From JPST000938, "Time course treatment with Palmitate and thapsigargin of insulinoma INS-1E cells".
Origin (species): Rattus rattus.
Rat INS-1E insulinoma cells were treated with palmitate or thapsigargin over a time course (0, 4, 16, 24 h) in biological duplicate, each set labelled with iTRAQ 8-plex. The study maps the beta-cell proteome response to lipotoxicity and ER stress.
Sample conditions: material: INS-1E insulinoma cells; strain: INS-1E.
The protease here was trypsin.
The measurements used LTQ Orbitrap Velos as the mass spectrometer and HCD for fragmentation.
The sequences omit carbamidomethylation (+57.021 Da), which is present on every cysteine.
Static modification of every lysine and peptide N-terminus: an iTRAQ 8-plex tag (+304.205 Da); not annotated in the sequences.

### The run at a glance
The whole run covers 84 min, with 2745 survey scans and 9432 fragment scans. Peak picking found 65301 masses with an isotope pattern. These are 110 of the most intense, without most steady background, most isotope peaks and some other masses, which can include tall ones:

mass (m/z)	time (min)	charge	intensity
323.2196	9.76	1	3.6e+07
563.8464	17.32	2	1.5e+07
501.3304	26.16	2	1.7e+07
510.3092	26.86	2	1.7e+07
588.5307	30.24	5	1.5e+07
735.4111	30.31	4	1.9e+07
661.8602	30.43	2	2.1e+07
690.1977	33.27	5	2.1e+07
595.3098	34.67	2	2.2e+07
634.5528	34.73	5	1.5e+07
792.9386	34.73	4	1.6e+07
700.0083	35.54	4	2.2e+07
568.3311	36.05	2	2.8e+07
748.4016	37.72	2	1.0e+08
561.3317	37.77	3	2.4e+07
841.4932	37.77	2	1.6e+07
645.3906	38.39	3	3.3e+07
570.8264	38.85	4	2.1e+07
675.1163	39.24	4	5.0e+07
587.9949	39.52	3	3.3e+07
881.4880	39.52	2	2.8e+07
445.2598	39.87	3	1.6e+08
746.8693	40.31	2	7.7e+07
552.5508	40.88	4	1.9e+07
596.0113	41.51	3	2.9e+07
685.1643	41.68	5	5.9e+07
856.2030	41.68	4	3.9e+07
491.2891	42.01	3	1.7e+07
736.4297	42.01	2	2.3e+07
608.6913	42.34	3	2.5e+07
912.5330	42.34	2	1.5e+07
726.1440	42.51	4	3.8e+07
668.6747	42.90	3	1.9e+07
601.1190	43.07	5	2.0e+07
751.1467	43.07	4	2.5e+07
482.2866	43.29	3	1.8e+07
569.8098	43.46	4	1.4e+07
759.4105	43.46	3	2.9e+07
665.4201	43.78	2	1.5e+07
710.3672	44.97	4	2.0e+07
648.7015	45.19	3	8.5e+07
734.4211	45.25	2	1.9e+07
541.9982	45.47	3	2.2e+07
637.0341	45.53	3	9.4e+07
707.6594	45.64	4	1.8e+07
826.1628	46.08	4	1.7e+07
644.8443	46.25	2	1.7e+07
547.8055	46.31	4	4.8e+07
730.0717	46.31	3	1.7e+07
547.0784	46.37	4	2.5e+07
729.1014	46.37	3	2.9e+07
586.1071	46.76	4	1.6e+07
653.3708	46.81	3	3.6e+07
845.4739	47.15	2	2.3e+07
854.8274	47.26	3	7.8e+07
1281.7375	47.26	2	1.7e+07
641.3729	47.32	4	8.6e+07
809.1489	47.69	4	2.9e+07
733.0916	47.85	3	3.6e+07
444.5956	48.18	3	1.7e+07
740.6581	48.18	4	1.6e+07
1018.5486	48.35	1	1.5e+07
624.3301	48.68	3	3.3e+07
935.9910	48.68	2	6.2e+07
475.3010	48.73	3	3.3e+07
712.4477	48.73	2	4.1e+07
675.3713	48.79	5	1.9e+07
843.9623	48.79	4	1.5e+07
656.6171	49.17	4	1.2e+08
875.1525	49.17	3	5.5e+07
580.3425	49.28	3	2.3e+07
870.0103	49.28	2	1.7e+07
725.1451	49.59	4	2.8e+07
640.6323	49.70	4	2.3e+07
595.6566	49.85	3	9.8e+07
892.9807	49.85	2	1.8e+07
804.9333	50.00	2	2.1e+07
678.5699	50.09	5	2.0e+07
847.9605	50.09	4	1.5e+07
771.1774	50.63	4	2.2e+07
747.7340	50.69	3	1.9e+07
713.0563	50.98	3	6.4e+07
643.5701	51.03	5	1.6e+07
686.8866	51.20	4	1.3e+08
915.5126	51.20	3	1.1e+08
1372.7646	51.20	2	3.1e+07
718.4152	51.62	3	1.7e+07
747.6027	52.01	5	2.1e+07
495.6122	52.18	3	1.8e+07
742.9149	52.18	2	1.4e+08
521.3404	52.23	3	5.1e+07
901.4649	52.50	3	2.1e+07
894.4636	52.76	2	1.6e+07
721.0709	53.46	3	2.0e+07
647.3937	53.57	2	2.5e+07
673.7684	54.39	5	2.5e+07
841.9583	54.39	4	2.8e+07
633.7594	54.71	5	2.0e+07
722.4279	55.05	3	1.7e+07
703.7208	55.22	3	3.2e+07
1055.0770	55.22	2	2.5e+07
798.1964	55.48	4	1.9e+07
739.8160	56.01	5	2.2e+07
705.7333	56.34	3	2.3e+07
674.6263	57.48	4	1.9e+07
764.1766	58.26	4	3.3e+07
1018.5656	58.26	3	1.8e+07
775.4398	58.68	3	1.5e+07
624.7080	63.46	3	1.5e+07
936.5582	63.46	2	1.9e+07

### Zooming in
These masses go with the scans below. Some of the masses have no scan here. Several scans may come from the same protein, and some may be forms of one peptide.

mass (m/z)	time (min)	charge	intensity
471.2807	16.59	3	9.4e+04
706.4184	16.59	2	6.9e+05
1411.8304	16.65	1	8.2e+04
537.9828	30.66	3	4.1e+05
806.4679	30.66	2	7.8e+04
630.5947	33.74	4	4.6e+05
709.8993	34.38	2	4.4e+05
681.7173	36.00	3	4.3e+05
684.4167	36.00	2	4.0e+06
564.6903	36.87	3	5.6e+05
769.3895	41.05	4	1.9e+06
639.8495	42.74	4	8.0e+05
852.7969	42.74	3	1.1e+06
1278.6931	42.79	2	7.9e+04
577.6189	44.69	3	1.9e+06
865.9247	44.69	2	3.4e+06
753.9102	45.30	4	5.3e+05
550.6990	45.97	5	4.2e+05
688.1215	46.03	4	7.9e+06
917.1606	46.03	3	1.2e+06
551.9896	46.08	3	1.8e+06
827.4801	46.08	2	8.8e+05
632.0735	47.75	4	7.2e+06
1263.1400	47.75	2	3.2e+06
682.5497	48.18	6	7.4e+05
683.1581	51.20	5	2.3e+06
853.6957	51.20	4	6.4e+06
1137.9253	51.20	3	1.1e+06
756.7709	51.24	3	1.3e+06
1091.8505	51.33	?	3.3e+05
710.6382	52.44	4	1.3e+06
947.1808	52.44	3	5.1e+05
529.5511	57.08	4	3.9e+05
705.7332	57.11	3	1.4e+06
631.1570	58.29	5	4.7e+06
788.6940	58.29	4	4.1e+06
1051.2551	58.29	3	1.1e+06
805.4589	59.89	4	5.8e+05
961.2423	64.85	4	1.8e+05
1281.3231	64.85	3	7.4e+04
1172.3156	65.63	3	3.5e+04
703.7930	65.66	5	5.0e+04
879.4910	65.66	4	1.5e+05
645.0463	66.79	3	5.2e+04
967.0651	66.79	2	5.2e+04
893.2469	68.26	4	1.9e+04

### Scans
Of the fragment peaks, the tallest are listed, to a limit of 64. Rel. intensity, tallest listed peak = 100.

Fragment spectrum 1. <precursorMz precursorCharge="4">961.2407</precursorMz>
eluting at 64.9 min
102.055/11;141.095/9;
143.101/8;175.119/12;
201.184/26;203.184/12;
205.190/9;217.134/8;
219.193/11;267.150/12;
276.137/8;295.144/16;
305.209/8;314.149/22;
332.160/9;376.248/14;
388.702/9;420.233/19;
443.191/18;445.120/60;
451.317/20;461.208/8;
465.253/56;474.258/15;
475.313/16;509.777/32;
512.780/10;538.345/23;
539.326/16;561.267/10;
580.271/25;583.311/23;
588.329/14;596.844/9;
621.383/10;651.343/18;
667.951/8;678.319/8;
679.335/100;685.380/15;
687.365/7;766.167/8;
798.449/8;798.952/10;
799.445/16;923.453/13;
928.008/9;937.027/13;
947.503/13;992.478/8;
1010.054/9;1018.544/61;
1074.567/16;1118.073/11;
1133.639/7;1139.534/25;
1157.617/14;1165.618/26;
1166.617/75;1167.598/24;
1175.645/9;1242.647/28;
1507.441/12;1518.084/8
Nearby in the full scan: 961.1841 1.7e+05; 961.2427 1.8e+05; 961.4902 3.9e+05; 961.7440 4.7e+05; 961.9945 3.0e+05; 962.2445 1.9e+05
Candidates, best first:
1. DCVPFSELASTPSGAFFQGISFPEISARPPLGR, 90%
Source protein: Solute carrier family 25 member 3 (Tmpo, A0A8I6AFR4, Rattus norvegicus)
Annotated peaks: 102.055 [imm(E)], 175.119 [y(1)], 276.137 [internal GAF], 305.209 [whole tag], 314.149 [internal PFS-H2O], 332.160 [internal PFS], 420.233 [b(1)], 461.208 [internal PFSE], 539.326 [y(5)], 580.271 [b(2)], 588.329 [y(11)-NH3^2], 596.844 [y(11)^2], 651.343 [a(3)], 679.335 [b(3)], 798.952 [y(15)^2], 799.445 [y(15)^2+i], 923.453 [b(5)], 928.008 [y(17)-NH3^2], 992.478 [b(6)-H2O], 1010.054 [y(18)^2], 1139.534 [b(7)], 1157.617 [y(22)-NH3^2], 1175.645 [y(11)-NH3]

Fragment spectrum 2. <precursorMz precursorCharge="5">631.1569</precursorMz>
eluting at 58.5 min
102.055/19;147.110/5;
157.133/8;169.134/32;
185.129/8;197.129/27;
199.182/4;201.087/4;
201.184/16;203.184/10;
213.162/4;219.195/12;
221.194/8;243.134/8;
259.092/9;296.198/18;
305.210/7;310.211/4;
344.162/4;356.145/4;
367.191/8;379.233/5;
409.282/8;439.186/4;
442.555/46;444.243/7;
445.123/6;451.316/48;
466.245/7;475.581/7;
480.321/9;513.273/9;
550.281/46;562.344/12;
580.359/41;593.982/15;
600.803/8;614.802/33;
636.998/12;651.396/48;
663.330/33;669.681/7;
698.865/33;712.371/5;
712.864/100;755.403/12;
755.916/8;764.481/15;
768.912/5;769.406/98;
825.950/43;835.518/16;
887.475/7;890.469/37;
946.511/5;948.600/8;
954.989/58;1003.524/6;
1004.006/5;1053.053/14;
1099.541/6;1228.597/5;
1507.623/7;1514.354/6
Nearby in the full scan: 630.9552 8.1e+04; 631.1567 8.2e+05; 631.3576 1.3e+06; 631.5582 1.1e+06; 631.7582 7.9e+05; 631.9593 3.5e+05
Candidates, best first:
1. AW(diox)RHPDEPVLLEEPVVLALAEK, 85%
Source protein: Aldo-keto reductase family 1 member A1 (Akr1a1, P51635, Rattus norvegicus)
Annotated peaks: 102.055 [imm(E)], 157.133 [internal LA-CO], 169.134 [internal PV-CO], 185.129 [internal LA], 197.129 [internal PV], 201.087 [internal AE], 213.162 [internal VL], 243.134 [internal LE], 259.092 [internal EE], 296.198 [internal PVV], 305.210 [whole tag], 310.211 [internal PVL], 356.145 [internal EEP], 367.191 [b(6)^3], 409.282 [internal PVVL], 439.186 [internal PDEP], 442.555 [b(8)^3], 444.243 [b(4)^2], 451.316 [y(1)], 475.581 [b(9)^3], 480.321 [internal PVVLA], 513.273 [b(10)^3], 550.281 [b(6)^2], 562.344 [y(2)-H2O], 580.359 [y(2)], 593.982 [b(12)^3], 614.802 [b(7)^2], 636.998 [b(13)^3], 651.396 [y(3)], 663.330 [b(8)^2], 712.864 [b(9)^2], 764.481 [y(4)], 769.406 [b(10)^2], 825.950 [b(11)^2], 835.518 [y(5)], 887.475 [b(4)], 890.469 [b(12)^2], 948.600 [y(6)], 954.989 [b(13)^2], 1003.524 [b(14)^2], 1053.053 [b(15)^2], 1228.597 [b(7)]

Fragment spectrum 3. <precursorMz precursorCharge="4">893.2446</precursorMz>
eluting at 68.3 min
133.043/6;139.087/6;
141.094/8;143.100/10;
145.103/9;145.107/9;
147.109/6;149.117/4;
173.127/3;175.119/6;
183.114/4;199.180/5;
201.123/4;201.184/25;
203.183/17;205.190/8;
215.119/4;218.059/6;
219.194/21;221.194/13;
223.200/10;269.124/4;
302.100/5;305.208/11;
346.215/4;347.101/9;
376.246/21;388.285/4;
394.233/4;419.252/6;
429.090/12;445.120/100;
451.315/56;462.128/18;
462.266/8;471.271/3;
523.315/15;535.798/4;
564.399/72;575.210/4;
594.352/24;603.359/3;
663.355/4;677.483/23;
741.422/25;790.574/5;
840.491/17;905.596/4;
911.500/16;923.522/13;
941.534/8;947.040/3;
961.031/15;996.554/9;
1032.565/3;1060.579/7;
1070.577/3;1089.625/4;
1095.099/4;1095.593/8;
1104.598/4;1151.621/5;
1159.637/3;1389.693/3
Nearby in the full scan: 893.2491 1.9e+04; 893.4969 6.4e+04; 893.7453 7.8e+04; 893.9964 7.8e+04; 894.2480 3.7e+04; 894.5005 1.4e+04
Candidates, best first:
1. FINLYGLQHQGIFRVSGSQVEVNDIK, 60%
2. AQFFLQLSPGHYALLHYHHGAVTLLK, 5%
Source protein: SLIT-ROBO Rho GTPase-activating protein 1 (Srgap1, F1M287, Rattus norvegicus), if the peptide is right
Annotated peaks for the first candidate: 305.208 [whole tag], 451.315 [y(1)], 564.399 [y(2)], 941.534 [y(14)^2], 996.554 [b(14)^2], 1089.625 [b(16)^2], 1389.693 [y(22)^2]

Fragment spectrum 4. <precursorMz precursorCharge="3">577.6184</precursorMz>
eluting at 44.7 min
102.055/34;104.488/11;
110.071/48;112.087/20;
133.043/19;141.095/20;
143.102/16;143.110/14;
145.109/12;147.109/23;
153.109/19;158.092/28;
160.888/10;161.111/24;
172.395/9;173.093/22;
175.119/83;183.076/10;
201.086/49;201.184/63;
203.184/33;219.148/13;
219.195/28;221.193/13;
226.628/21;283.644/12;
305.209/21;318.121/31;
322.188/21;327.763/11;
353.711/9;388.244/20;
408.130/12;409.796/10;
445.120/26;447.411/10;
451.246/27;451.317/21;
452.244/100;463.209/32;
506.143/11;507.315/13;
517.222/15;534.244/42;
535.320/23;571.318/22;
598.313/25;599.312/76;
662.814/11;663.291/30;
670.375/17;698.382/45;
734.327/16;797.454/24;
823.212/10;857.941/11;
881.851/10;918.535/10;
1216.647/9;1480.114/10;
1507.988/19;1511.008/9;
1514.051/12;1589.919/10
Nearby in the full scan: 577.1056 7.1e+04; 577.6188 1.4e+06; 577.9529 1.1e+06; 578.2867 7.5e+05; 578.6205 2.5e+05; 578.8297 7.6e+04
Candidates, best first:
1. M(ox)FVVAEAEAGACR, 99%
Source protein: Sarcoplasmic/endoplasmic reticulum calcium ATPase 3 (Atp2a3, P18596, Rattus norvegicus)
Annotated peaks: 102.055 [imm(E)], 112.087 [imm(R-NH3)], 133.043 [imm(C(cam))], 158.092 [y(1)-NH3], 175.119 [y(1)], 305.209 [whole tag], 318.121 [y(2)-NH3], 452.244 [b(1)], 463.209 [y(4)], 534.244 [y(5)], 535.320 [b(2)-CH4SO], 571.318 [a(2)], 599.312 [b(2)], 663.291 [y(6)], 670.375 [a(3)], 698.382 [b(3)], 734.327 [y(7)], 797.454 [b(4)]

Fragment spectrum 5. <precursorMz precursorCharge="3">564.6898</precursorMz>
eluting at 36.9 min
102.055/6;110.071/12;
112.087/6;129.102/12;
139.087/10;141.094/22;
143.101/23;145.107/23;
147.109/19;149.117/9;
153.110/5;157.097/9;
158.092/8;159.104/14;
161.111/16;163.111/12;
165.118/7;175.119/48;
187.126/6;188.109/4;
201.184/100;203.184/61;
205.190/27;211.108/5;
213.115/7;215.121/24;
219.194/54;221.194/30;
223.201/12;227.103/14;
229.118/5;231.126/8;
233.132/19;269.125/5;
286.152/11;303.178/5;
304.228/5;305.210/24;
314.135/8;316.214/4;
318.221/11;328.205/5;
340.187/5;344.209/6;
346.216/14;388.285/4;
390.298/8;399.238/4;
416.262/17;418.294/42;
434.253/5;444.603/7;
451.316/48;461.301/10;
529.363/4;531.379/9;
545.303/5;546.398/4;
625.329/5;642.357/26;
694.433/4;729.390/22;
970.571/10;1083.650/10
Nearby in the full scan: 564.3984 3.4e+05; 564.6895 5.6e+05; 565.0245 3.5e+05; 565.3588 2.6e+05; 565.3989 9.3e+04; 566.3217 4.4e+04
Candidates, best first:
1. ILKSPEIQR, 99%
Source protein: Large ribosomal subunit protein uL4 (Rpl4, P50878, Rattus norvegicus)
Annotated peaks: 102.055 [imm(E)], 112.087 [imm(R-NH3)], 158.092 [y(1)-NH3], 175.119 [y(1)], 286.152 [y(2)-NH3], 303.178 [y(2)], 305.210 [whole tag], 314.135 [internal SPE], 340.187 [internal PEI], 390.298 [a(1)], 399.238 [y(3)-NH3], 416.262 [y(3)], 418.294 [b(1)], 531.379 [b(2)], 545.303 [y(4)], 625.329 [y(5)-NH3], 642.357 [y(5)], 729.390 [y(6)]

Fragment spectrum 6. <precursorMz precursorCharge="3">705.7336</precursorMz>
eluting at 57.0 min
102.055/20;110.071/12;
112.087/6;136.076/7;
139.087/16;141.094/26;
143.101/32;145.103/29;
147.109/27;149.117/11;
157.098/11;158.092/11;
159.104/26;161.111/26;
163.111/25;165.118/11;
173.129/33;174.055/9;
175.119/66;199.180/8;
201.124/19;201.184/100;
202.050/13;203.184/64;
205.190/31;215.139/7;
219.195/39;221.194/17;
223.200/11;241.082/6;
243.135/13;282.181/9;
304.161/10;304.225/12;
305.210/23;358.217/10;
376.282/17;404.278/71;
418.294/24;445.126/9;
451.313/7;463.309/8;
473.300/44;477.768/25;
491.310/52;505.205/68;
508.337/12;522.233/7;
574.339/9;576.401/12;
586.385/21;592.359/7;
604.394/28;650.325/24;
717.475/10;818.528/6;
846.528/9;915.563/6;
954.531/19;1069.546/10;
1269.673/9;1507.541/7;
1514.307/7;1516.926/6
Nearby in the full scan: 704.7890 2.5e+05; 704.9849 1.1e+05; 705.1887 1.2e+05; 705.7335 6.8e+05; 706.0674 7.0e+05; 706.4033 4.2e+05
Candidates, best first:
1. VSILESLDKW(diox)ER, 90%
Source protein: cAMP-dependent protein kinase type I-alpha regulatory subunit (Prkar1a, P09456, Rattus norvegicus)
Annotated peaks: 102.055 [imm(E)], 112.087 [imm(R-NH3)], 158.092 [y(1)-NH3], 175.119 [y(1)], 304.161 [y(2)], 305.210 [whole tag], 376.282 [a(1)], 404.278 [b(1)], 463.309 [a(2)], 473.300 [b(2)-H2O], 477.768 [y(4)^2], 491.310 [b(2)], 505.205 [y(3)-NH3], 522.233 [y(3)], 576.401 [a(3)], 586.385 [b(3)-H2O], 604.394 [b(3)], 717.475 [b(4)], 818.528 [a(5)], 846.528 [b(5)], 915.563 [b(6)-H2O], 954.531 [y(4)], 1069.546 [y(5)], 1269.673 [y(7)]

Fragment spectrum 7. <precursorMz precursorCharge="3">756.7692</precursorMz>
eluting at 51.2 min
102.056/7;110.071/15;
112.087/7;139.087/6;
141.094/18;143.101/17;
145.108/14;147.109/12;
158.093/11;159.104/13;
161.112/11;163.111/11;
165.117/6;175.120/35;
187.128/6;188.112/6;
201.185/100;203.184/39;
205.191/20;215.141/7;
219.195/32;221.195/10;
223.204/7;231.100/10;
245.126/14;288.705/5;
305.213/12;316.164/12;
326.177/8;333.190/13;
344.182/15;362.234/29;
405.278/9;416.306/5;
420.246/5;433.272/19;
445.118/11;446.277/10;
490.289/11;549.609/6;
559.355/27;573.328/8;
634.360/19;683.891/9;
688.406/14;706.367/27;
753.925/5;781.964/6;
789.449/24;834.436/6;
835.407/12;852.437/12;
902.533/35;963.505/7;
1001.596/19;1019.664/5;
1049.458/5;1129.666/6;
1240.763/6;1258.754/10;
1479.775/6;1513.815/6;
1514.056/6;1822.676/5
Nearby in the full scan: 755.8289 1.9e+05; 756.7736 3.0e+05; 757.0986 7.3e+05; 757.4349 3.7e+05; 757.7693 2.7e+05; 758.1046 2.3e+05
Candidates, best first:
1. GAGTDEKVLTEIIASR, 99%
Source protein: Annexin A5 (Anxa5, P14668, Rattus norvegicus)
Annotated peaks: 102.056 [imm(E)], 112.087 [imm(R-NH3)], 158.093 [y(1)-NH3], 175.120 [y(1)], 215.141 [internal LT], 231.100 [internal TE], 245.126 [y(2)-NH3], 305.213 [whole tag], 316.164 [y(3)-NH3], 333.190 [y(3)], 344.182 [internal LTE], 362.234 [b(1)], 405.278 [a(2)], 433.272 [b(2)], 446.277 [y(4)], 490.289 [b(3)], 559.355 [y(5)], 573.328 [b(4)-H2O], 634.360 [b(7)^2], 683.891 [b(8)^2], 688.406 [y(6)], 706.367 [b(5)], 781.964 [y(11)^2], 789.449 [y(7)], 835.407 [b(6)], 902.533 [y(8)], 1001.596 [y(9)]

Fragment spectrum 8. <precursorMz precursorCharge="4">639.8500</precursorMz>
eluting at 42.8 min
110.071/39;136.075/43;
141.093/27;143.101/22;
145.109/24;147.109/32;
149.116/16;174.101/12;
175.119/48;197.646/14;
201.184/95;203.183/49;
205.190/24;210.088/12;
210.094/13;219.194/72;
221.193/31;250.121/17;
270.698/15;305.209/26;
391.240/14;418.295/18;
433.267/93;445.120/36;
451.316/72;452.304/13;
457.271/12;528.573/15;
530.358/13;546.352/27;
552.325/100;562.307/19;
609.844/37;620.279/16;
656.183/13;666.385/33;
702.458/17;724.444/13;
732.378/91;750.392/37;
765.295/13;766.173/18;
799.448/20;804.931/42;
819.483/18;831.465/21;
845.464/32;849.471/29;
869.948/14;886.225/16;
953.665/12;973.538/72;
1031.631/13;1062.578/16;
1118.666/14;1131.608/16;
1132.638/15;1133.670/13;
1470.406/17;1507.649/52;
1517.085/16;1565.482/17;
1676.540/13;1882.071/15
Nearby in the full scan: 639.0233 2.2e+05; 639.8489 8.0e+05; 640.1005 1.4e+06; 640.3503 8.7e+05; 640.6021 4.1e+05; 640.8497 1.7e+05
Candidates, best first:
1. QETSVVNYIDQRPAAEK, 99%
Source protein: Proton-activated chloride channel (Pacc1, Q66H28, Rattus norvegicus)
Annotated peaks: 136.075 [imm(Y)], 305.209 [whole tag], 433.267 [b(1)], 451.316 [y(1)], 552.325 [y(7)^2], 562.307 [b(2)], 609.844 [y(8)^2], 666.385 [y(9)^2], 732.378 [b(4)-H2O], 750.392 [b(4)], 804.931 [y(11)^2], 819.483 [y(5)], 831.465 [b(5)-H2O], 845.464 [y(12)-H2O^2], 849.471 [b(5)], 1062.578 [b(7)]

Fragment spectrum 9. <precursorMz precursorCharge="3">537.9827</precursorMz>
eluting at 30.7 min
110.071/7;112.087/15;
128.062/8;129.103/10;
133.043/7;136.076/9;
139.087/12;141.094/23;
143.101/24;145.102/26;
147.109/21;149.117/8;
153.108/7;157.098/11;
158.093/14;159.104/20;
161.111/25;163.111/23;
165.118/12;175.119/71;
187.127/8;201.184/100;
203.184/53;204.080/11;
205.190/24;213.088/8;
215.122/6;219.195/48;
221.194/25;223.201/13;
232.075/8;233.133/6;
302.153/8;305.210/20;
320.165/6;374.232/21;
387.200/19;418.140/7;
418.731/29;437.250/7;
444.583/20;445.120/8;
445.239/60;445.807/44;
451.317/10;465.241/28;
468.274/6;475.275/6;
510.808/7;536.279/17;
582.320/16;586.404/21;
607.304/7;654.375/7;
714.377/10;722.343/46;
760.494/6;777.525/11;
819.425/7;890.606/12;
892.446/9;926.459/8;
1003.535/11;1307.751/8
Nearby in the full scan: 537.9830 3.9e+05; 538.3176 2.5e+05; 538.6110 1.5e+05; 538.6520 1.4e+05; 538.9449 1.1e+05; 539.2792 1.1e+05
Candidates, best first:
1. CAADLGLKR, 99%
Source protein: Adenosine 5'-monophosphoramidase HINT1 (Hint1, P62959, Rattus norvegicus)
Annotated peaks: 112.087 [imm(R-NH3)], 133.043 [imm(C(cam))], 158.093 [y(1)-NH3], 175.119 [y(1)], 305.210 [whole tag], 437.250 [a(1)], 445.807 [y(5)^2], 465.241 [b(1)], 536.279 [b(2)], 722.343 [b(4)], 760.494 [y(4)-NH3], 777.525 [y(4)], 890.606 [y(5)], 892.446 [b(6)]

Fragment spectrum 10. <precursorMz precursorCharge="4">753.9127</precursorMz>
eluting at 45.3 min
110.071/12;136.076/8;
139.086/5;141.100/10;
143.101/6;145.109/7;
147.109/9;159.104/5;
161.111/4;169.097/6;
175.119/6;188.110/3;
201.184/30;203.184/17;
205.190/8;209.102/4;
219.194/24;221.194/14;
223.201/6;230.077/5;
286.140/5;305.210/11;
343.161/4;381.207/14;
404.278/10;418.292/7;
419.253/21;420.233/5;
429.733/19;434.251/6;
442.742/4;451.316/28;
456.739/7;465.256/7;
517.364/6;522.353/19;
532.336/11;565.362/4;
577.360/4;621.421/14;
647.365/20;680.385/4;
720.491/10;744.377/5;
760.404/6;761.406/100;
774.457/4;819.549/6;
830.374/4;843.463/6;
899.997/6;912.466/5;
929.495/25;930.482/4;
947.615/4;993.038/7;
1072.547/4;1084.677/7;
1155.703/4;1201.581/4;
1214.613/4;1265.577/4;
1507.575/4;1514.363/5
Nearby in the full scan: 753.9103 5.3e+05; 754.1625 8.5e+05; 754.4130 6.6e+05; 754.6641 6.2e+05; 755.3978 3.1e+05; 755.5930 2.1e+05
Candidates, best first:
1. NIDNPAVADIYTEHAHQVVVAK, 99%
Source protein: WD repeat-containing protein 1 (Wdr1, Q5RKI0, Rattus norvegicus)
Annotated peaks: 110.071 [imm(H)], 136.076 [imm(Y)], 141.100 [internal PA-CO], 169.097 [internal PA], 209.102 [internal HA], 230.077 [internal DN], 286.140 [internal VAD], 305.210 [whole tag], 343.161 [internal IDN], 419.253 [b(1)], 451.316 [y(1)], 522.353 [y(2)], 532.336 [b(2)], 621.421 [y(3)], 647.365 [b(3)], 720.491 [y(4)], 744.377 [b(4)-NH3], 761.406 [b(4)], 819.549 [y(5)], 843.463 [y(12)^2], 899.997 [y(13)^2], 912.466 [b(6)-NH3], 929.495 [b(6)], 947.615 [y(6)], 993.038 [y(15)^2], 1084.677 [y(7)], 1155.703 [y(8)], 1214.613 [b(9)]

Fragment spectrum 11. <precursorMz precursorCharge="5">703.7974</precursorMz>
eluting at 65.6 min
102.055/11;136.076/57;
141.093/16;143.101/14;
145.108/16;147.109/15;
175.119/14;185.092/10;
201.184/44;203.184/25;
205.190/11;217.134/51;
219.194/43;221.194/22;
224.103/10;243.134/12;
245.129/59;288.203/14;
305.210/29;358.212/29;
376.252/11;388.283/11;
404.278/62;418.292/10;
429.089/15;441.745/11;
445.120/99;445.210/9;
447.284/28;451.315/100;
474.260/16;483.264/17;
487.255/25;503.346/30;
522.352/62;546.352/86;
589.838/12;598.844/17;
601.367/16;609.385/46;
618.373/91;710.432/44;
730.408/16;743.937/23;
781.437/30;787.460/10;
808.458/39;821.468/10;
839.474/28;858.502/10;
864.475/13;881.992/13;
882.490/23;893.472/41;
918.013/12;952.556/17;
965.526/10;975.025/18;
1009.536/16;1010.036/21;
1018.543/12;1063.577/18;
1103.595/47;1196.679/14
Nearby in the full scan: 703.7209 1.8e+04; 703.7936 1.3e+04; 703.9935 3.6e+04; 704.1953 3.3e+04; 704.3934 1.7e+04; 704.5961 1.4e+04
Candidates, best first:
1. VVDYTTAKEFADSLGIPFLETSAK, 99%
Source protein: Ras-related protein Rab-1A (Rab1A, Q6NYB7, Rattus norvegicus)
Annotated peaks: 102.055 [imm(E)], 136.076 [imm(Y)], 217.134 [internal PF-CO], 243.134 [internal LE], 245.129 [internal PF], 305.210 [whole tag], 358.212 [internal IPF], 404.278 [b(1)], 451.315 [y(1)], 487.255 [internal PFLE], 503.346 [b(2)], 522.352 [y(2)], 589.838 [y(8)-H2O^2], 598.844 [y(8)^2], 609.385 [y(3)], 618.373 [b(3)], 710.432 [y(4)], 743.937 [b(8)^2], 781.437 [b(4)], 808.458 [b(9)^2], 821.468 [y(5)-H2O], 839.474 [y(5)], 864.475 [b(5)-H2O], 881.992 [b(10)^2], 882.490 [b(5)], 952.556 [y(6)], 965.526 [b(6)-H2O], 975.025 [b(12)^2], 1009.536 [b(13)-H2O^2], 1010.036 [b(13)-NH3^2], 1018.543 [b(13)^2], 1103.595 [b(15)^2], 1196.679 [y(8)]

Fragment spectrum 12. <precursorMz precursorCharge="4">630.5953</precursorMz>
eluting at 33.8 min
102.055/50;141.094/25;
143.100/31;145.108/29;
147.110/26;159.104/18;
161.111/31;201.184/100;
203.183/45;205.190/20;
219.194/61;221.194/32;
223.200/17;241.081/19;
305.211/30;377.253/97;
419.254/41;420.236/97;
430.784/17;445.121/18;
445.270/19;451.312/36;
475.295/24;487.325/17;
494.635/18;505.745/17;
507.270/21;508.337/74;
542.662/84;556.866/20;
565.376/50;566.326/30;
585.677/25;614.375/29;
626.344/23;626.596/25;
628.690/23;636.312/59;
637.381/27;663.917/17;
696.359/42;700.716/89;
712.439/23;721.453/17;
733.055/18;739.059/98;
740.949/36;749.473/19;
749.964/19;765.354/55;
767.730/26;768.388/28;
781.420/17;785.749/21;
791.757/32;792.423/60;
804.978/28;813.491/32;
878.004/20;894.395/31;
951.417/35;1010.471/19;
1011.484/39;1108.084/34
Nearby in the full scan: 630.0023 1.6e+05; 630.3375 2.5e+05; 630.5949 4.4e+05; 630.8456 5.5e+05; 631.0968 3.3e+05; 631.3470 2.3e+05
Candidates, best first:
1. DSEEEGAGPVDRLPVRGK, 99%
Source protein: RING-type E3 ubiquitin transferase (Pja1, A0A8I6AEG5, Rattus norvegicus)
Annotated peaks: 102.055 [imm(E)], 305.211 [whole tag], 377.253 [y(7)^3], 420.236 [b(1)], 430.784 [y(5)^2], 451.312 [y(1)], 487.325 [y(6)^2], 507.270 [b(2)], 508.337 [y(2)], 542.662 [y(13)^3], 556.866 [y(7)-NH3^2], 565.376 [y(7)^2], 585.677 [y(14)^3], 614.375 [y(8)-NH3^2], 626.344 [precursor-NH3^4], 626.596 [precursor-NH3^4+i], 628.690 [y(15)^3], 636.312 [b(3)], 663.917 [y(9)-NH3^2], 700.716 [y(17)^3], 712.439 [y(10)-NH3^2], 740.949 [y(11)-NH3^2], 765.354 [b(4)], 804.978 [y(13)-NH3^2], 813.491 [y(13)^2], 878.004 [y(14)^2], 894.395 [b(5)], 951.417 [b(6)]

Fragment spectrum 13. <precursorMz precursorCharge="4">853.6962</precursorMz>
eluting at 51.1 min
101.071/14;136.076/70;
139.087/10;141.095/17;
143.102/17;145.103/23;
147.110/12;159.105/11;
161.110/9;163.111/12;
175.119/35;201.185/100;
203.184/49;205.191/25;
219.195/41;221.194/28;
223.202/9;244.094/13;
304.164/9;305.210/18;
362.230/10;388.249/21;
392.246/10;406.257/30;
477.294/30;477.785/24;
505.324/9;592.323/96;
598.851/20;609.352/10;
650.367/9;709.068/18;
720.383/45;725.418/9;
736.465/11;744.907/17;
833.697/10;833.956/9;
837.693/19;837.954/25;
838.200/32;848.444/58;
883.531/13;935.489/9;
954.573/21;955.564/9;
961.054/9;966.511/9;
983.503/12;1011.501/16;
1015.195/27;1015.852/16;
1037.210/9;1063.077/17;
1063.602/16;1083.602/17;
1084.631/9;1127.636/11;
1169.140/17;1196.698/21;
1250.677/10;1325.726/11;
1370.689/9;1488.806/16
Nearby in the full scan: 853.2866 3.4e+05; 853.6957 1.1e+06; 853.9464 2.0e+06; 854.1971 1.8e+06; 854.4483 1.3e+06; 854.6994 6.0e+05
Candidates, best first:
1. TADQQYM(ox)EGFKYELEAFKER, 99%
Source protein: Hsp90 co-chaperone Cdc37 (Cdc37, Q63692, Rattus norvegicus)
Annotated peaks: 101.071 [imm(Q)], 136.076 [imm(Y)], 175.119 [y(1)], 244.094 [internal DQ], 304.164 [y(2)], 305.210 [whole tag], 406.257 [b(1)], 477.294 [b(2)], 477.785 [y(5)^2], 592.323 [b(3)], 598.851 [y(7)^2], 709.068 [y(12)^3], 720.383 [b(4)], 725.418 [internal KYE], 736.465 [y(3)], 744.907 [y(9)^2], 837.693 [precursor-CH4SO^4], 837.954 [precursor-CH4SO^4+i], 838.200 [precursor-CH4SO^4+2i], 848.444 [b(5)], 883.531 [y(4)], 954.573 [y(5)], 955.564 [y(5)+i], 961.054 [y(10)^2], 983.503 [a(6)], 1011.501 [b(6)], 1063.077 [y(12)^2], 1083.602 [y(6)], 1127.636 [y(13)^2], 1196.698 [y(7)], 1325.726 [y(8)], 1488.806 [y(9)]

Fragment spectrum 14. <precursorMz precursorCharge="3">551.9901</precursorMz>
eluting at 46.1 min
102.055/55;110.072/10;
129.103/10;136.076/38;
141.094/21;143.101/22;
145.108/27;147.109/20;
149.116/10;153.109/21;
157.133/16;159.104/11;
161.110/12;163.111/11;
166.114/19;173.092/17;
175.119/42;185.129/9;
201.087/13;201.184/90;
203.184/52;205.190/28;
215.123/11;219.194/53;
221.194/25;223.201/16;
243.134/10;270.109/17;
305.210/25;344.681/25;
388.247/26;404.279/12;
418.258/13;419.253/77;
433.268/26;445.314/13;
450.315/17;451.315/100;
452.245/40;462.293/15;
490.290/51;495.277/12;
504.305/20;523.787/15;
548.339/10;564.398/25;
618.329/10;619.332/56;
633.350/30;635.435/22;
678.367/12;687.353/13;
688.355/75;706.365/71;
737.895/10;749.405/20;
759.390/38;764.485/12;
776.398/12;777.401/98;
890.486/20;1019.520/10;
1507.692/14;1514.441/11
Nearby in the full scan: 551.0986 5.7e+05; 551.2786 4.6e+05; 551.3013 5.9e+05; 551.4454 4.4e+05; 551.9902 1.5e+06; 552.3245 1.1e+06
Candidates, best first:
1. NAESAIEALK, 99%
Source protein: Sarcoplasmic/endoplasmic reticulum calcium ATPase 3 (Atp2a3, P18596, Rattus norvegicus)
Annotated peaks: 102.055 [imm(E)], 305.210 [whole tag], 419.253 [b(1)], 451.315 [y(1)], 462.293 [a(2)], 490.290 [b(2)], 564.398 [y(2)], 619.332 [b(3)], 635.435 [y(3)], 678.367 [a(4)], 688.355 [b(4)-H2O], 706.365 [b(4)], 749.405 [a(5)], 759.390 [b(5)-H2O], 764.485 [y(4)], 777.401 [b(5)], 890.486 [b(6)], 1019.520 [b(7)]

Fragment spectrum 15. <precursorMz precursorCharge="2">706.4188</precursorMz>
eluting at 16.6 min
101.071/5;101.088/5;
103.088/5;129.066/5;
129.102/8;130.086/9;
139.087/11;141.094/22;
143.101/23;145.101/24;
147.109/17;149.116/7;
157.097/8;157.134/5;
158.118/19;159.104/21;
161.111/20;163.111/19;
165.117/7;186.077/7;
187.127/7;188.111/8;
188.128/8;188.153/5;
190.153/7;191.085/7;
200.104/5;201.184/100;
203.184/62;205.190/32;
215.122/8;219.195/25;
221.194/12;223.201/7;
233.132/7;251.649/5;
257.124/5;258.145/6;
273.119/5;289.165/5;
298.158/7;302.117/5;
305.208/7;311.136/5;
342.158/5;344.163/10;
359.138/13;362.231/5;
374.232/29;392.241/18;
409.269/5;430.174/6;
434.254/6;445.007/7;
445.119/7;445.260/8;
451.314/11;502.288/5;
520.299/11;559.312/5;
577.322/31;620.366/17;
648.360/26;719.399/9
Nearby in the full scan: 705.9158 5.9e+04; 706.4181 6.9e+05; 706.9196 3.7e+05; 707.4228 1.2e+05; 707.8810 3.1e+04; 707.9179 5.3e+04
Candidates, best first:
1. SQGAALEK, 99%
Source protein: Malate dehydrogenase, cytoplasmic (Mdh1, O88989, Rattus norvegicus)
Annotated peaks: 101.071 [imm(Q)], 305.208 [whole tag], 374.232 [y(4)-NH3^2], 392.241 [b(1)], 451.314 [y(1)], 502.288 [b(2)-H2O], 520.299 [b(2)], 559.312 [b(3)-H2O], 577.322 [b(3)], 620.366 [a(4)], 648.360 [b(4)], 719.399 [b(5)]

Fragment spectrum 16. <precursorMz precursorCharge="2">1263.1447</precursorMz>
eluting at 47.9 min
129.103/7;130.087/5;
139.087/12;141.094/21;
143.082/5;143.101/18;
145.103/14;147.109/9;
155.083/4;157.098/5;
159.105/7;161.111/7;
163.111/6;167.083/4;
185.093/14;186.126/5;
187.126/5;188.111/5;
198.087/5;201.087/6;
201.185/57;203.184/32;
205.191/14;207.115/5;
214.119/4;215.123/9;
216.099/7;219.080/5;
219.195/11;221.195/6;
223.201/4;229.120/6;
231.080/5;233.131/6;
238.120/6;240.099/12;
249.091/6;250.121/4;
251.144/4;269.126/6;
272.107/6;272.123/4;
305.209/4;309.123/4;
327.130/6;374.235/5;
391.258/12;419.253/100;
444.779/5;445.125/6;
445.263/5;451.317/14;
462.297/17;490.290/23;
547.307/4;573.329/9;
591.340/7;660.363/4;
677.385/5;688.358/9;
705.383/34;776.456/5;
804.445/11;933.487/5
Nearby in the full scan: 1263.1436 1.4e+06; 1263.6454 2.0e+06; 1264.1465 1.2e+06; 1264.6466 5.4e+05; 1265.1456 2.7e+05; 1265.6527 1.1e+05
Candidates, best first:
1. NATNVEQSFM(ox)TM(ox)AAEIK, 90%
Source protein: Ras-related protein Rab-1A (Rab1A, Q6NYB7, Rattus norvegicus)
Annotated peaks: 272.123 [internal AAE], 305.209 [whole tag], 391.258 [a(1)], 419.253 [b(1)], 451.317 [y(1)], 462.297 [a(2)], 490.290 [b(2)], 573.329 [b(3)-H2O], 591.340 [b(3)], 677.385 [a(4)], 688.358 [b(4)-NH3], 705.383 [b(4)], 776.456 [a(5)], 804.445 [b(5)], 933.487 [b(6)]

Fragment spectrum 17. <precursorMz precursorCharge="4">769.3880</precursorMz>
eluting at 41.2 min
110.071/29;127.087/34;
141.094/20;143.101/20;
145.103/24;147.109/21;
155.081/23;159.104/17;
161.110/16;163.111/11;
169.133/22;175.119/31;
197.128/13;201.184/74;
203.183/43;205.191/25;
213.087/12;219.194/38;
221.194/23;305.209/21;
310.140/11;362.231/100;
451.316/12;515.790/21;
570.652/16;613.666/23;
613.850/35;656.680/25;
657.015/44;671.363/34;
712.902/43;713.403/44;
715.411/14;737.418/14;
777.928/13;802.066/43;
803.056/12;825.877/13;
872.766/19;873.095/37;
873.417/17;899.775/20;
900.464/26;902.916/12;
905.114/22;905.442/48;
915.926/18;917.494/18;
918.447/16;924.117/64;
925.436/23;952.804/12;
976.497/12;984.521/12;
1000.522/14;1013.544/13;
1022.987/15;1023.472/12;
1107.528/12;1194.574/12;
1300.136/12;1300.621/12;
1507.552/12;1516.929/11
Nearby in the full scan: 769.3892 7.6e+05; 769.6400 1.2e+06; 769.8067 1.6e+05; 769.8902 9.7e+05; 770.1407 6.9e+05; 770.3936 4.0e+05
Candidates, best first:
1. GPPDFSSDEEREPTPVLGSGASVGR(me)GR, 35%
Source protein: Solute carrier family 25 member 3 (Tmpo, A0A8I6AFR4, Rattus norvegicus), if the peptide is right
Annotated peaks: 175.119 [y(1)], 305.209 [whole tag], 310.140 [internal PPD], 362.231 [b(1)], 515.790 [y(11)^2], 570.652 [y(17)^3], 613.666 [y(18)^3], 613.850 [y(13)^2], 656.680 [y(19)^3], 657.015 [y(19)^3+i], 671.363 [b(4)], 712.902 [y(15)^2], 713.403 [y(15)^2+i], 802.066 [y(23)^3], 825.877 [b(12)^2], 872.766 [y(25)^3], 873.095 [y(25)^3+i], 873.417 [y(25)^3+2i], 900.464 [y(10)-NH3], 905.114 [y(26)^3], 905.442 [y(26)^3+i], 915.926 [b(14)-H2O^2], 917.494 [y(10)], 984.521 [y(19)^2], 1013.544 [y(11)-NH3], 1022.987 [b(16)^2], 1023.472 [b(16)^2+i], 1107.528 [b(8)], 1300.136 [b(23)-NH3^2], 1300.621 [b(23)-NH3^2+i]

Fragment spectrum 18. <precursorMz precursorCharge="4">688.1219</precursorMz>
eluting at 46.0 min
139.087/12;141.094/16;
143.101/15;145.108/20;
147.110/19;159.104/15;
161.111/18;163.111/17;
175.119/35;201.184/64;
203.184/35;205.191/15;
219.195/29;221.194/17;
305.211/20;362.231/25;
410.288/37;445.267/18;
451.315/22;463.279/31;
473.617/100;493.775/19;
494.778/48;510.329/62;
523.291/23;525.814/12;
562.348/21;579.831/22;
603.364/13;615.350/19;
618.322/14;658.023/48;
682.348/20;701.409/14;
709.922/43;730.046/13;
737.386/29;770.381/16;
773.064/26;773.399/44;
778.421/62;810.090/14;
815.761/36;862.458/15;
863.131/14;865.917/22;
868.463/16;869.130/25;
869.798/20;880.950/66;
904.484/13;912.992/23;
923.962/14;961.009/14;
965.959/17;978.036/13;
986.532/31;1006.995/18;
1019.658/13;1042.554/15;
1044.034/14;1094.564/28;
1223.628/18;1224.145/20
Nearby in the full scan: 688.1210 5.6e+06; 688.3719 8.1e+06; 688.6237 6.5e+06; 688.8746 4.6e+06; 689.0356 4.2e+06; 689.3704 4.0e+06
Candidates, best first:
1. GTVTDFSGFDGRADAEVLRK, 99%
Source protein: Annexin A5 (Anxa5, P14668, Rattus norvegicus)
Annotated peaks: 305.211 [whole tag], 362.231 [b(1)], 410.288 [y(4)^2], 445.267 [b(2)-H2O], 451.315 [y(1)], 463.279 [b(2)], 473.617 [y(10)^3], 510.329 [y(6)^2], 562.348 [b(3)], 603.364 [y(8)^2], 658.023 [y(15)^3], 701.409 [y(10)-NH3^2], 709.922 [y(10)^2], 730.046 [y(17)^3], 778.421 [b(5)], 865.917 [b(14)^2], 904.484 [y(14)-NH3^2], 912.992 [y(14)^2], 965.959 [b(16)^2], 986.532 [y(15)^2], 1019.658 [y(6)], 1044.034 [y(16)^2], 1094.564 [y(17)^2]

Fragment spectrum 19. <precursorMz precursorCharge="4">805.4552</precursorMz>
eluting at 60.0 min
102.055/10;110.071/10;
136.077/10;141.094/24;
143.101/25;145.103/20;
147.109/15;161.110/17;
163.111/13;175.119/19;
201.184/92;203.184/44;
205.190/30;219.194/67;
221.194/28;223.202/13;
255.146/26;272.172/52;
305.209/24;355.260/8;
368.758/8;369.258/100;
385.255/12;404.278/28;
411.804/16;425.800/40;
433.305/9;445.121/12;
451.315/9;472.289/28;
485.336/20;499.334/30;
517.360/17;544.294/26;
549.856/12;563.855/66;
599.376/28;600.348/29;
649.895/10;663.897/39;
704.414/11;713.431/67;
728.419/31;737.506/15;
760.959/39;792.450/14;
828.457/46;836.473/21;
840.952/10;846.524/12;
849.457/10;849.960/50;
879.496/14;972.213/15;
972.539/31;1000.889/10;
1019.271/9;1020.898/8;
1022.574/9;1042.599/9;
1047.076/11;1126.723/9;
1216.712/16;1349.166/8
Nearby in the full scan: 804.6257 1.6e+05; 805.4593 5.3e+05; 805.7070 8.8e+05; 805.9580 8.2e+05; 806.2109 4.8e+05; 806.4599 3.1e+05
Candidates, best first:
1. KLFEAEEQDLFKDIQSLPR, 99%
Source protein: EH domain-containing protein 1 (Ehd1, Q641Z6, Rattus norvegicus) (or a close relative)
Annotated peaks: 102.055 [imm(E)], 175.119 [y(1)], 255.146 [y(2)-NH3], 272.172 [y(2)], 305.209 [whole tag], 369.258 [b(1)^2], 385.255 [y(3)], 425.800 [b(2)^2], 472.289 [y(4)], 499.334 [b(3)^2], 563.855 [b(4)^2], 599.376 [b(5)^2], 600.348 [y(5)], 663.897 [b(6)^2], 704.414 [y(9)^2], 713.431 [y(6)], 728.419 [b(7)^2], 737.506 [b(1)], 760.959 [y(10)^2], 792.450 [b(8)^2], 828.457 [y(7)], 840.952 [b(9)-H2O^2], 849.960 [b(9)^2], 1047.076 [y(15)^2], 1126.723 [b(4)]

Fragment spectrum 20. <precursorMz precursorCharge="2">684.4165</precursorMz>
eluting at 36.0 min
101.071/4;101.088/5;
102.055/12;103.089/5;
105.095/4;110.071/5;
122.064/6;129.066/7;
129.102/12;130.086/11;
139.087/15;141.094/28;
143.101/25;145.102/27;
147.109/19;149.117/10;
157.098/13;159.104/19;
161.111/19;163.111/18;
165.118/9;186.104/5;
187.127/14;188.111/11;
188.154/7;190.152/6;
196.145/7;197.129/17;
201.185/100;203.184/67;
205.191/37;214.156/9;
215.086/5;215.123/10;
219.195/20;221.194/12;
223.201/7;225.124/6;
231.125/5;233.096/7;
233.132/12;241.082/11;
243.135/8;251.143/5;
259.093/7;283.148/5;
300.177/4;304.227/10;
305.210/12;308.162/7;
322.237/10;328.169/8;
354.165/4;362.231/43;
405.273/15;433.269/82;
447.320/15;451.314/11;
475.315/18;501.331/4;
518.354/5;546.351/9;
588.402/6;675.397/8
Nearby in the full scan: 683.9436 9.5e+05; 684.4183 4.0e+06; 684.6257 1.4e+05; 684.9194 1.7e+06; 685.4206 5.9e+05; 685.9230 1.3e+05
Candidates, best first: none found

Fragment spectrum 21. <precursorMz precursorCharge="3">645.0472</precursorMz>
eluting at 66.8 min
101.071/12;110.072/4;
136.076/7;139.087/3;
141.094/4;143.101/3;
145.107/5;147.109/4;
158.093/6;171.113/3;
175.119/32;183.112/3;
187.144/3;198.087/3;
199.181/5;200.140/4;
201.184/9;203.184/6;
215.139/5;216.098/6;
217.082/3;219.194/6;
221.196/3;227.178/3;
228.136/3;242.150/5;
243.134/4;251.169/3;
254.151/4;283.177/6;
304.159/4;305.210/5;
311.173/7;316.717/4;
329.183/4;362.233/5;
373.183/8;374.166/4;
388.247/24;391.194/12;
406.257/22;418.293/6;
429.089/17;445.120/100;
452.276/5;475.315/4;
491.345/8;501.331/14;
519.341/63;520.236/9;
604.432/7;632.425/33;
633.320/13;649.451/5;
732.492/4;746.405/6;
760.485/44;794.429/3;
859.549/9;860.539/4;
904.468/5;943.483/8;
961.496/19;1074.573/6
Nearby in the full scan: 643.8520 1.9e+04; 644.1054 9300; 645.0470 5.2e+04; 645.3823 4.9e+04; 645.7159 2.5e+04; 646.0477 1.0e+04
Candidates, best first:
1. TLLQVLGGTLLESER, 99%
Source protein: NOP9 nucleolar protein (Nop9, D3ZKI9, Rattus norvegicus)
Annotated peaks: 101.071 [imm(Q)], 158.093 [y(1)-NH3], 171.113 [internal LG], 175.119 [y(1)], 187.144 [internal TL-CO], 198.087 [internal GGT-H2O], 199.181 [internal LL-CO], 200.140 [internal QV-CO], 215.139 [internal TL], 216.098 [internal GGT], 217.082 [internal ES], 227.178 [internal LL], 228.136 [internal QV], 242.150 [internal LQ], 243.134 [internal LE], 304.159 [y(2)], 305.210 [whole tag], 329.183 [internal LGGT], 373.183 [y(3)-H2O], 374.166 [y(3)-NH3], 391.194 [y(3)], 406.257 [b(1)], 491.345 [a(2)], 501.331 [b(2)-H2O], 519.341 [b(2)], 520.236 [y(4)], 604.432 [a(3)], 632.425 [b(3)], 633.320 [y(5)], 732.492 [a(4)], 746.405 [y(6)], 760.485 [b(4)], 859.549 [b(5)], 860.539 [b(5)+i], 904.468 [y(8)], 943.483 [y(9)-H2O], 961.496 [y(9)], 1074.573 [y(10)]

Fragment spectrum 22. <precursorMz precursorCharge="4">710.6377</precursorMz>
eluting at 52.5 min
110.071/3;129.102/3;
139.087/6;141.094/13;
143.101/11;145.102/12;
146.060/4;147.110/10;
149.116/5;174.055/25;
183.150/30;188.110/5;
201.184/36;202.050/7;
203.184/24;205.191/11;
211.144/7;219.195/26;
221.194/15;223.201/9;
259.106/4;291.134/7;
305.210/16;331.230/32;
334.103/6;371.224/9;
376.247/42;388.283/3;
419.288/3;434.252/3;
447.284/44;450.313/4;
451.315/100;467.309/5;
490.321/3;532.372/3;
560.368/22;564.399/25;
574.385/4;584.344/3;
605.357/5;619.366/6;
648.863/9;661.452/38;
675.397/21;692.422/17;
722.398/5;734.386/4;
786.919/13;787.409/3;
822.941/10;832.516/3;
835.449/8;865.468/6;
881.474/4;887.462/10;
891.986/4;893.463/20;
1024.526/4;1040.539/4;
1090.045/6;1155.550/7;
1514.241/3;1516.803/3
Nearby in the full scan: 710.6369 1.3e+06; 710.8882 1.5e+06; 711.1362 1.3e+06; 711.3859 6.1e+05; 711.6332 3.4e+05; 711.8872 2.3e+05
Candidates, best first:
1. AAIDW(diox)FDGKEFSGNPIK, 90%
Source protein: RNA-binding protein FUS (Fus, F7FDP3, Rattus norvegicus)
Annotated peaks: 183.150 [internal PI-CO], 211.144 [internal PI], 259.106 [internal SGN], 305.210 [whole tag], 331.230 [y(3)^2], 334.103 [internal DW(diox)], 376.247 [b(1)], 419.288 [a(2)], 447.284 [b(2)], 451.315 [y(1)], 490.321 [internal GK], 532.372 [a(3)], 560.368 [b(3)], 564.399 [y(2)], 605.357 [internal DGK], 619.366 [internal GKE], 661.452 [y(3)], 675.397 [b(4)], 734.386 [internal DGKE], 822.941 [b(9)^2], 832.516 [y(5)], 865.468 [a(5)], 887.462 [b(10)^2], 891.986 [y(11)-NH3^2], 893.463 [b(5)], 1040.539 [b(6)], 1090.045 [b(14)^2], 1155.550 [b(7)]

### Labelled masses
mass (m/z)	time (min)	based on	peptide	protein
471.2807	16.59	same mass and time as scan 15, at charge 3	SQGAALEK	Mdh1
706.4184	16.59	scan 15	SQGAALEK	Mdh1
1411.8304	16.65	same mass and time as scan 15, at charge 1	SQGAALEK	Mdh1
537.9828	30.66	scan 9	CAADLGLKR	Hint1
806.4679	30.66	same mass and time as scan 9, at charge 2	CAADLGLKR	Hint1
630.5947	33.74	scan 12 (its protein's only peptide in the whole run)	DSEEEGAGPVDRLPVRGK	Pja1 (rests on one peptide)
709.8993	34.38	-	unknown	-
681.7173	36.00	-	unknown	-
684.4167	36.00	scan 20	unknown	-
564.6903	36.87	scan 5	ILKSPEIQR	Rpl4
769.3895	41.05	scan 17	GPPDFSSDEEREPTPVLGSGASVGR(me)GR (only a guess)	Tmpo, if the peptide is right
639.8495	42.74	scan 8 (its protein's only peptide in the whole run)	QETSVVNYIDQRPAAEK	Pacc1 (rests on one peptide)
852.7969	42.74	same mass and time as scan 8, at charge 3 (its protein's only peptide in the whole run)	QETSVVNYIDQRPAAEK	Pacc1 (rests on one peptide)
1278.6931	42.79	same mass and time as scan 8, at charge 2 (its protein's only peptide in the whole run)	QETSVVNYIDQRPAAEK	Pacc1 (rests on one peptide)
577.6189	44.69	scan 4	M(ox)FVVAEAEAGACR	Atp2a3
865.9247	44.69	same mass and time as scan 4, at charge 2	M(ox)FVVAEAEAGACR	Atp2a3
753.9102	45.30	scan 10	NIDNPAVADIYTEHAHQVVVAK	Wdr1
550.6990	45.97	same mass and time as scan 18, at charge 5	GTVTDFSGFDGRADAEVLRK	Anxa5
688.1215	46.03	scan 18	GTVTDFSGFDGRADAEVLRK	Anxa5
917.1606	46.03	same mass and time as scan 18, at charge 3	GTVTDFSGFDGRADAEVLRK	Anxa5
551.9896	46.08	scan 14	NAESAIEALK	Atp2a3
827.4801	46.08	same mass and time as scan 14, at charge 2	NAESAIEALK	Atp2a3
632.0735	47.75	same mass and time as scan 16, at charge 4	NATNVEQSFM(ox)TM(ox)AAEIK	Rab1A
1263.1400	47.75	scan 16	NATNVEQSFM(ox)TM(ox)AAEIK	Rab1A
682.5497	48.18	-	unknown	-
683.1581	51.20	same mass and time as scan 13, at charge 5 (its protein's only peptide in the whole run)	TADQQYM(ox)EGFKYELEAFKER	Cdc37 (rests on one peptide)
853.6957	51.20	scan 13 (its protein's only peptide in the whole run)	TADQQYM(ox)EGFKYELEAFKER	Cdc37 (rests on one peptide)
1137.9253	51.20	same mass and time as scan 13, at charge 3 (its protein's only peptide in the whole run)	TADQQYM(ox)EGFKYELEAFKER	Cdc37 (rests on one peptide)
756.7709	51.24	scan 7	GAGTDEKVLTEIIASR	Anxa5
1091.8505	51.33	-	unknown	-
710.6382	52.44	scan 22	AAIDW(diox)FDGKEFSGNPIK	Fus
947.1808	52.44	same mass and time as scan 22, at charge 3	AAIDW(diox)FDGKEFSGNPIK	Fus
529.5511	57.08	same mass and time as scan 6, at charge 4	VSILESLDKW(diox)ER	Prkar1a
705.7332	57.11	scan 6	VSILESLDKW(diox)ER	Prkar1a
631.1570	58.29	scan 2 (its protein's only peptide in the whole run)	AW(diox)RHPDEPVLLEEPVVLALAEK	Akr1a1 (rests on one peptide)
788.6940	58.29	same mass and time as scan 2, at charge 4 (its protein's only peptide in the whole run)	AW(diox)RHPDEPVLLEEPVVLALAEK	Akr1a1 (rests on one peptide)
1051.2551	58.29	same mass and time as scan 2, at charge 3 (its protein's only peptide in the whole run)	AW(diox)RHPDEPVLLEEPVVLALAEK	Akr1a1 (rests on one peptide)
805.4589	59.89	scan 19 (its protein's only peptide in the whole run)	KLFEAEEQDLFKDIQSLPR	Ehd1 (or a close relative) (rests on one peptide)
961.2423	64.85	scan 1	DCVPFSELASTPSGAFFQGISFPEISARPPLGR	Tmpo
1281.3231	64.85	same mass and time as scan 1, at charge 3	DCVPFSELASTPSGAFFQGISFPEISARPPLGR	Tmpo
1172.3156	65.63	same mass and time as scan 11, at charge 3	VVDYTTAKEFADSLGIPFLETSAK	Rab1A
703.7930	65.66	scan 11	VVDYTTAKEFADSLGIPFLETSAK	Rab1A
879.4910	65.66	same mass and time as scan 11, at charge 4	VVDYTTAKEFADSLGIPFLETSAK	Rab1A
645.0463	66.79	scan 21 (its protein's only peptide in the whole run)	TLLQVLGGTLLESER	Nop9 (rests on one peptide)
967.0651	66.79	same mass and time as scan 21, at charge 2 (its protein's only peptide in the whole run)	TLLQVLGGTLLESER	Nop9 (rests on one peptide)
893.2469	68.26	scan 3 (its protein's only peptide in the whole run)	FINLYGLQHQGIFRVSGSQVEVNDIK (uncertain)	Srgap1, if the peptide is right (rests on one peptide)

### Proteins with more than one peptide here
- Scans 4 and 14: 2 peptides of Sarcoplasmic/endoplasmic reticulum calcium ATPase 3 (Atp2a3, P18596, Rattus norvegicus). These scans cover residues 111-120 and 366-378 of its 999 residues.
- Scans 7 and 18: 2 peptides of Annexin A5 (Anxa5, P14668, Rattus norvegicus). These scans cover residues 5-24 and 100-115 of its 319 residues.
- Scans 11 and 16: 2 peptides of Ras-related protein Rab-1A (Rab1A, Q6NYB7, Rattus norvegicus). These scans cover residues 133-173 of its 205 residues.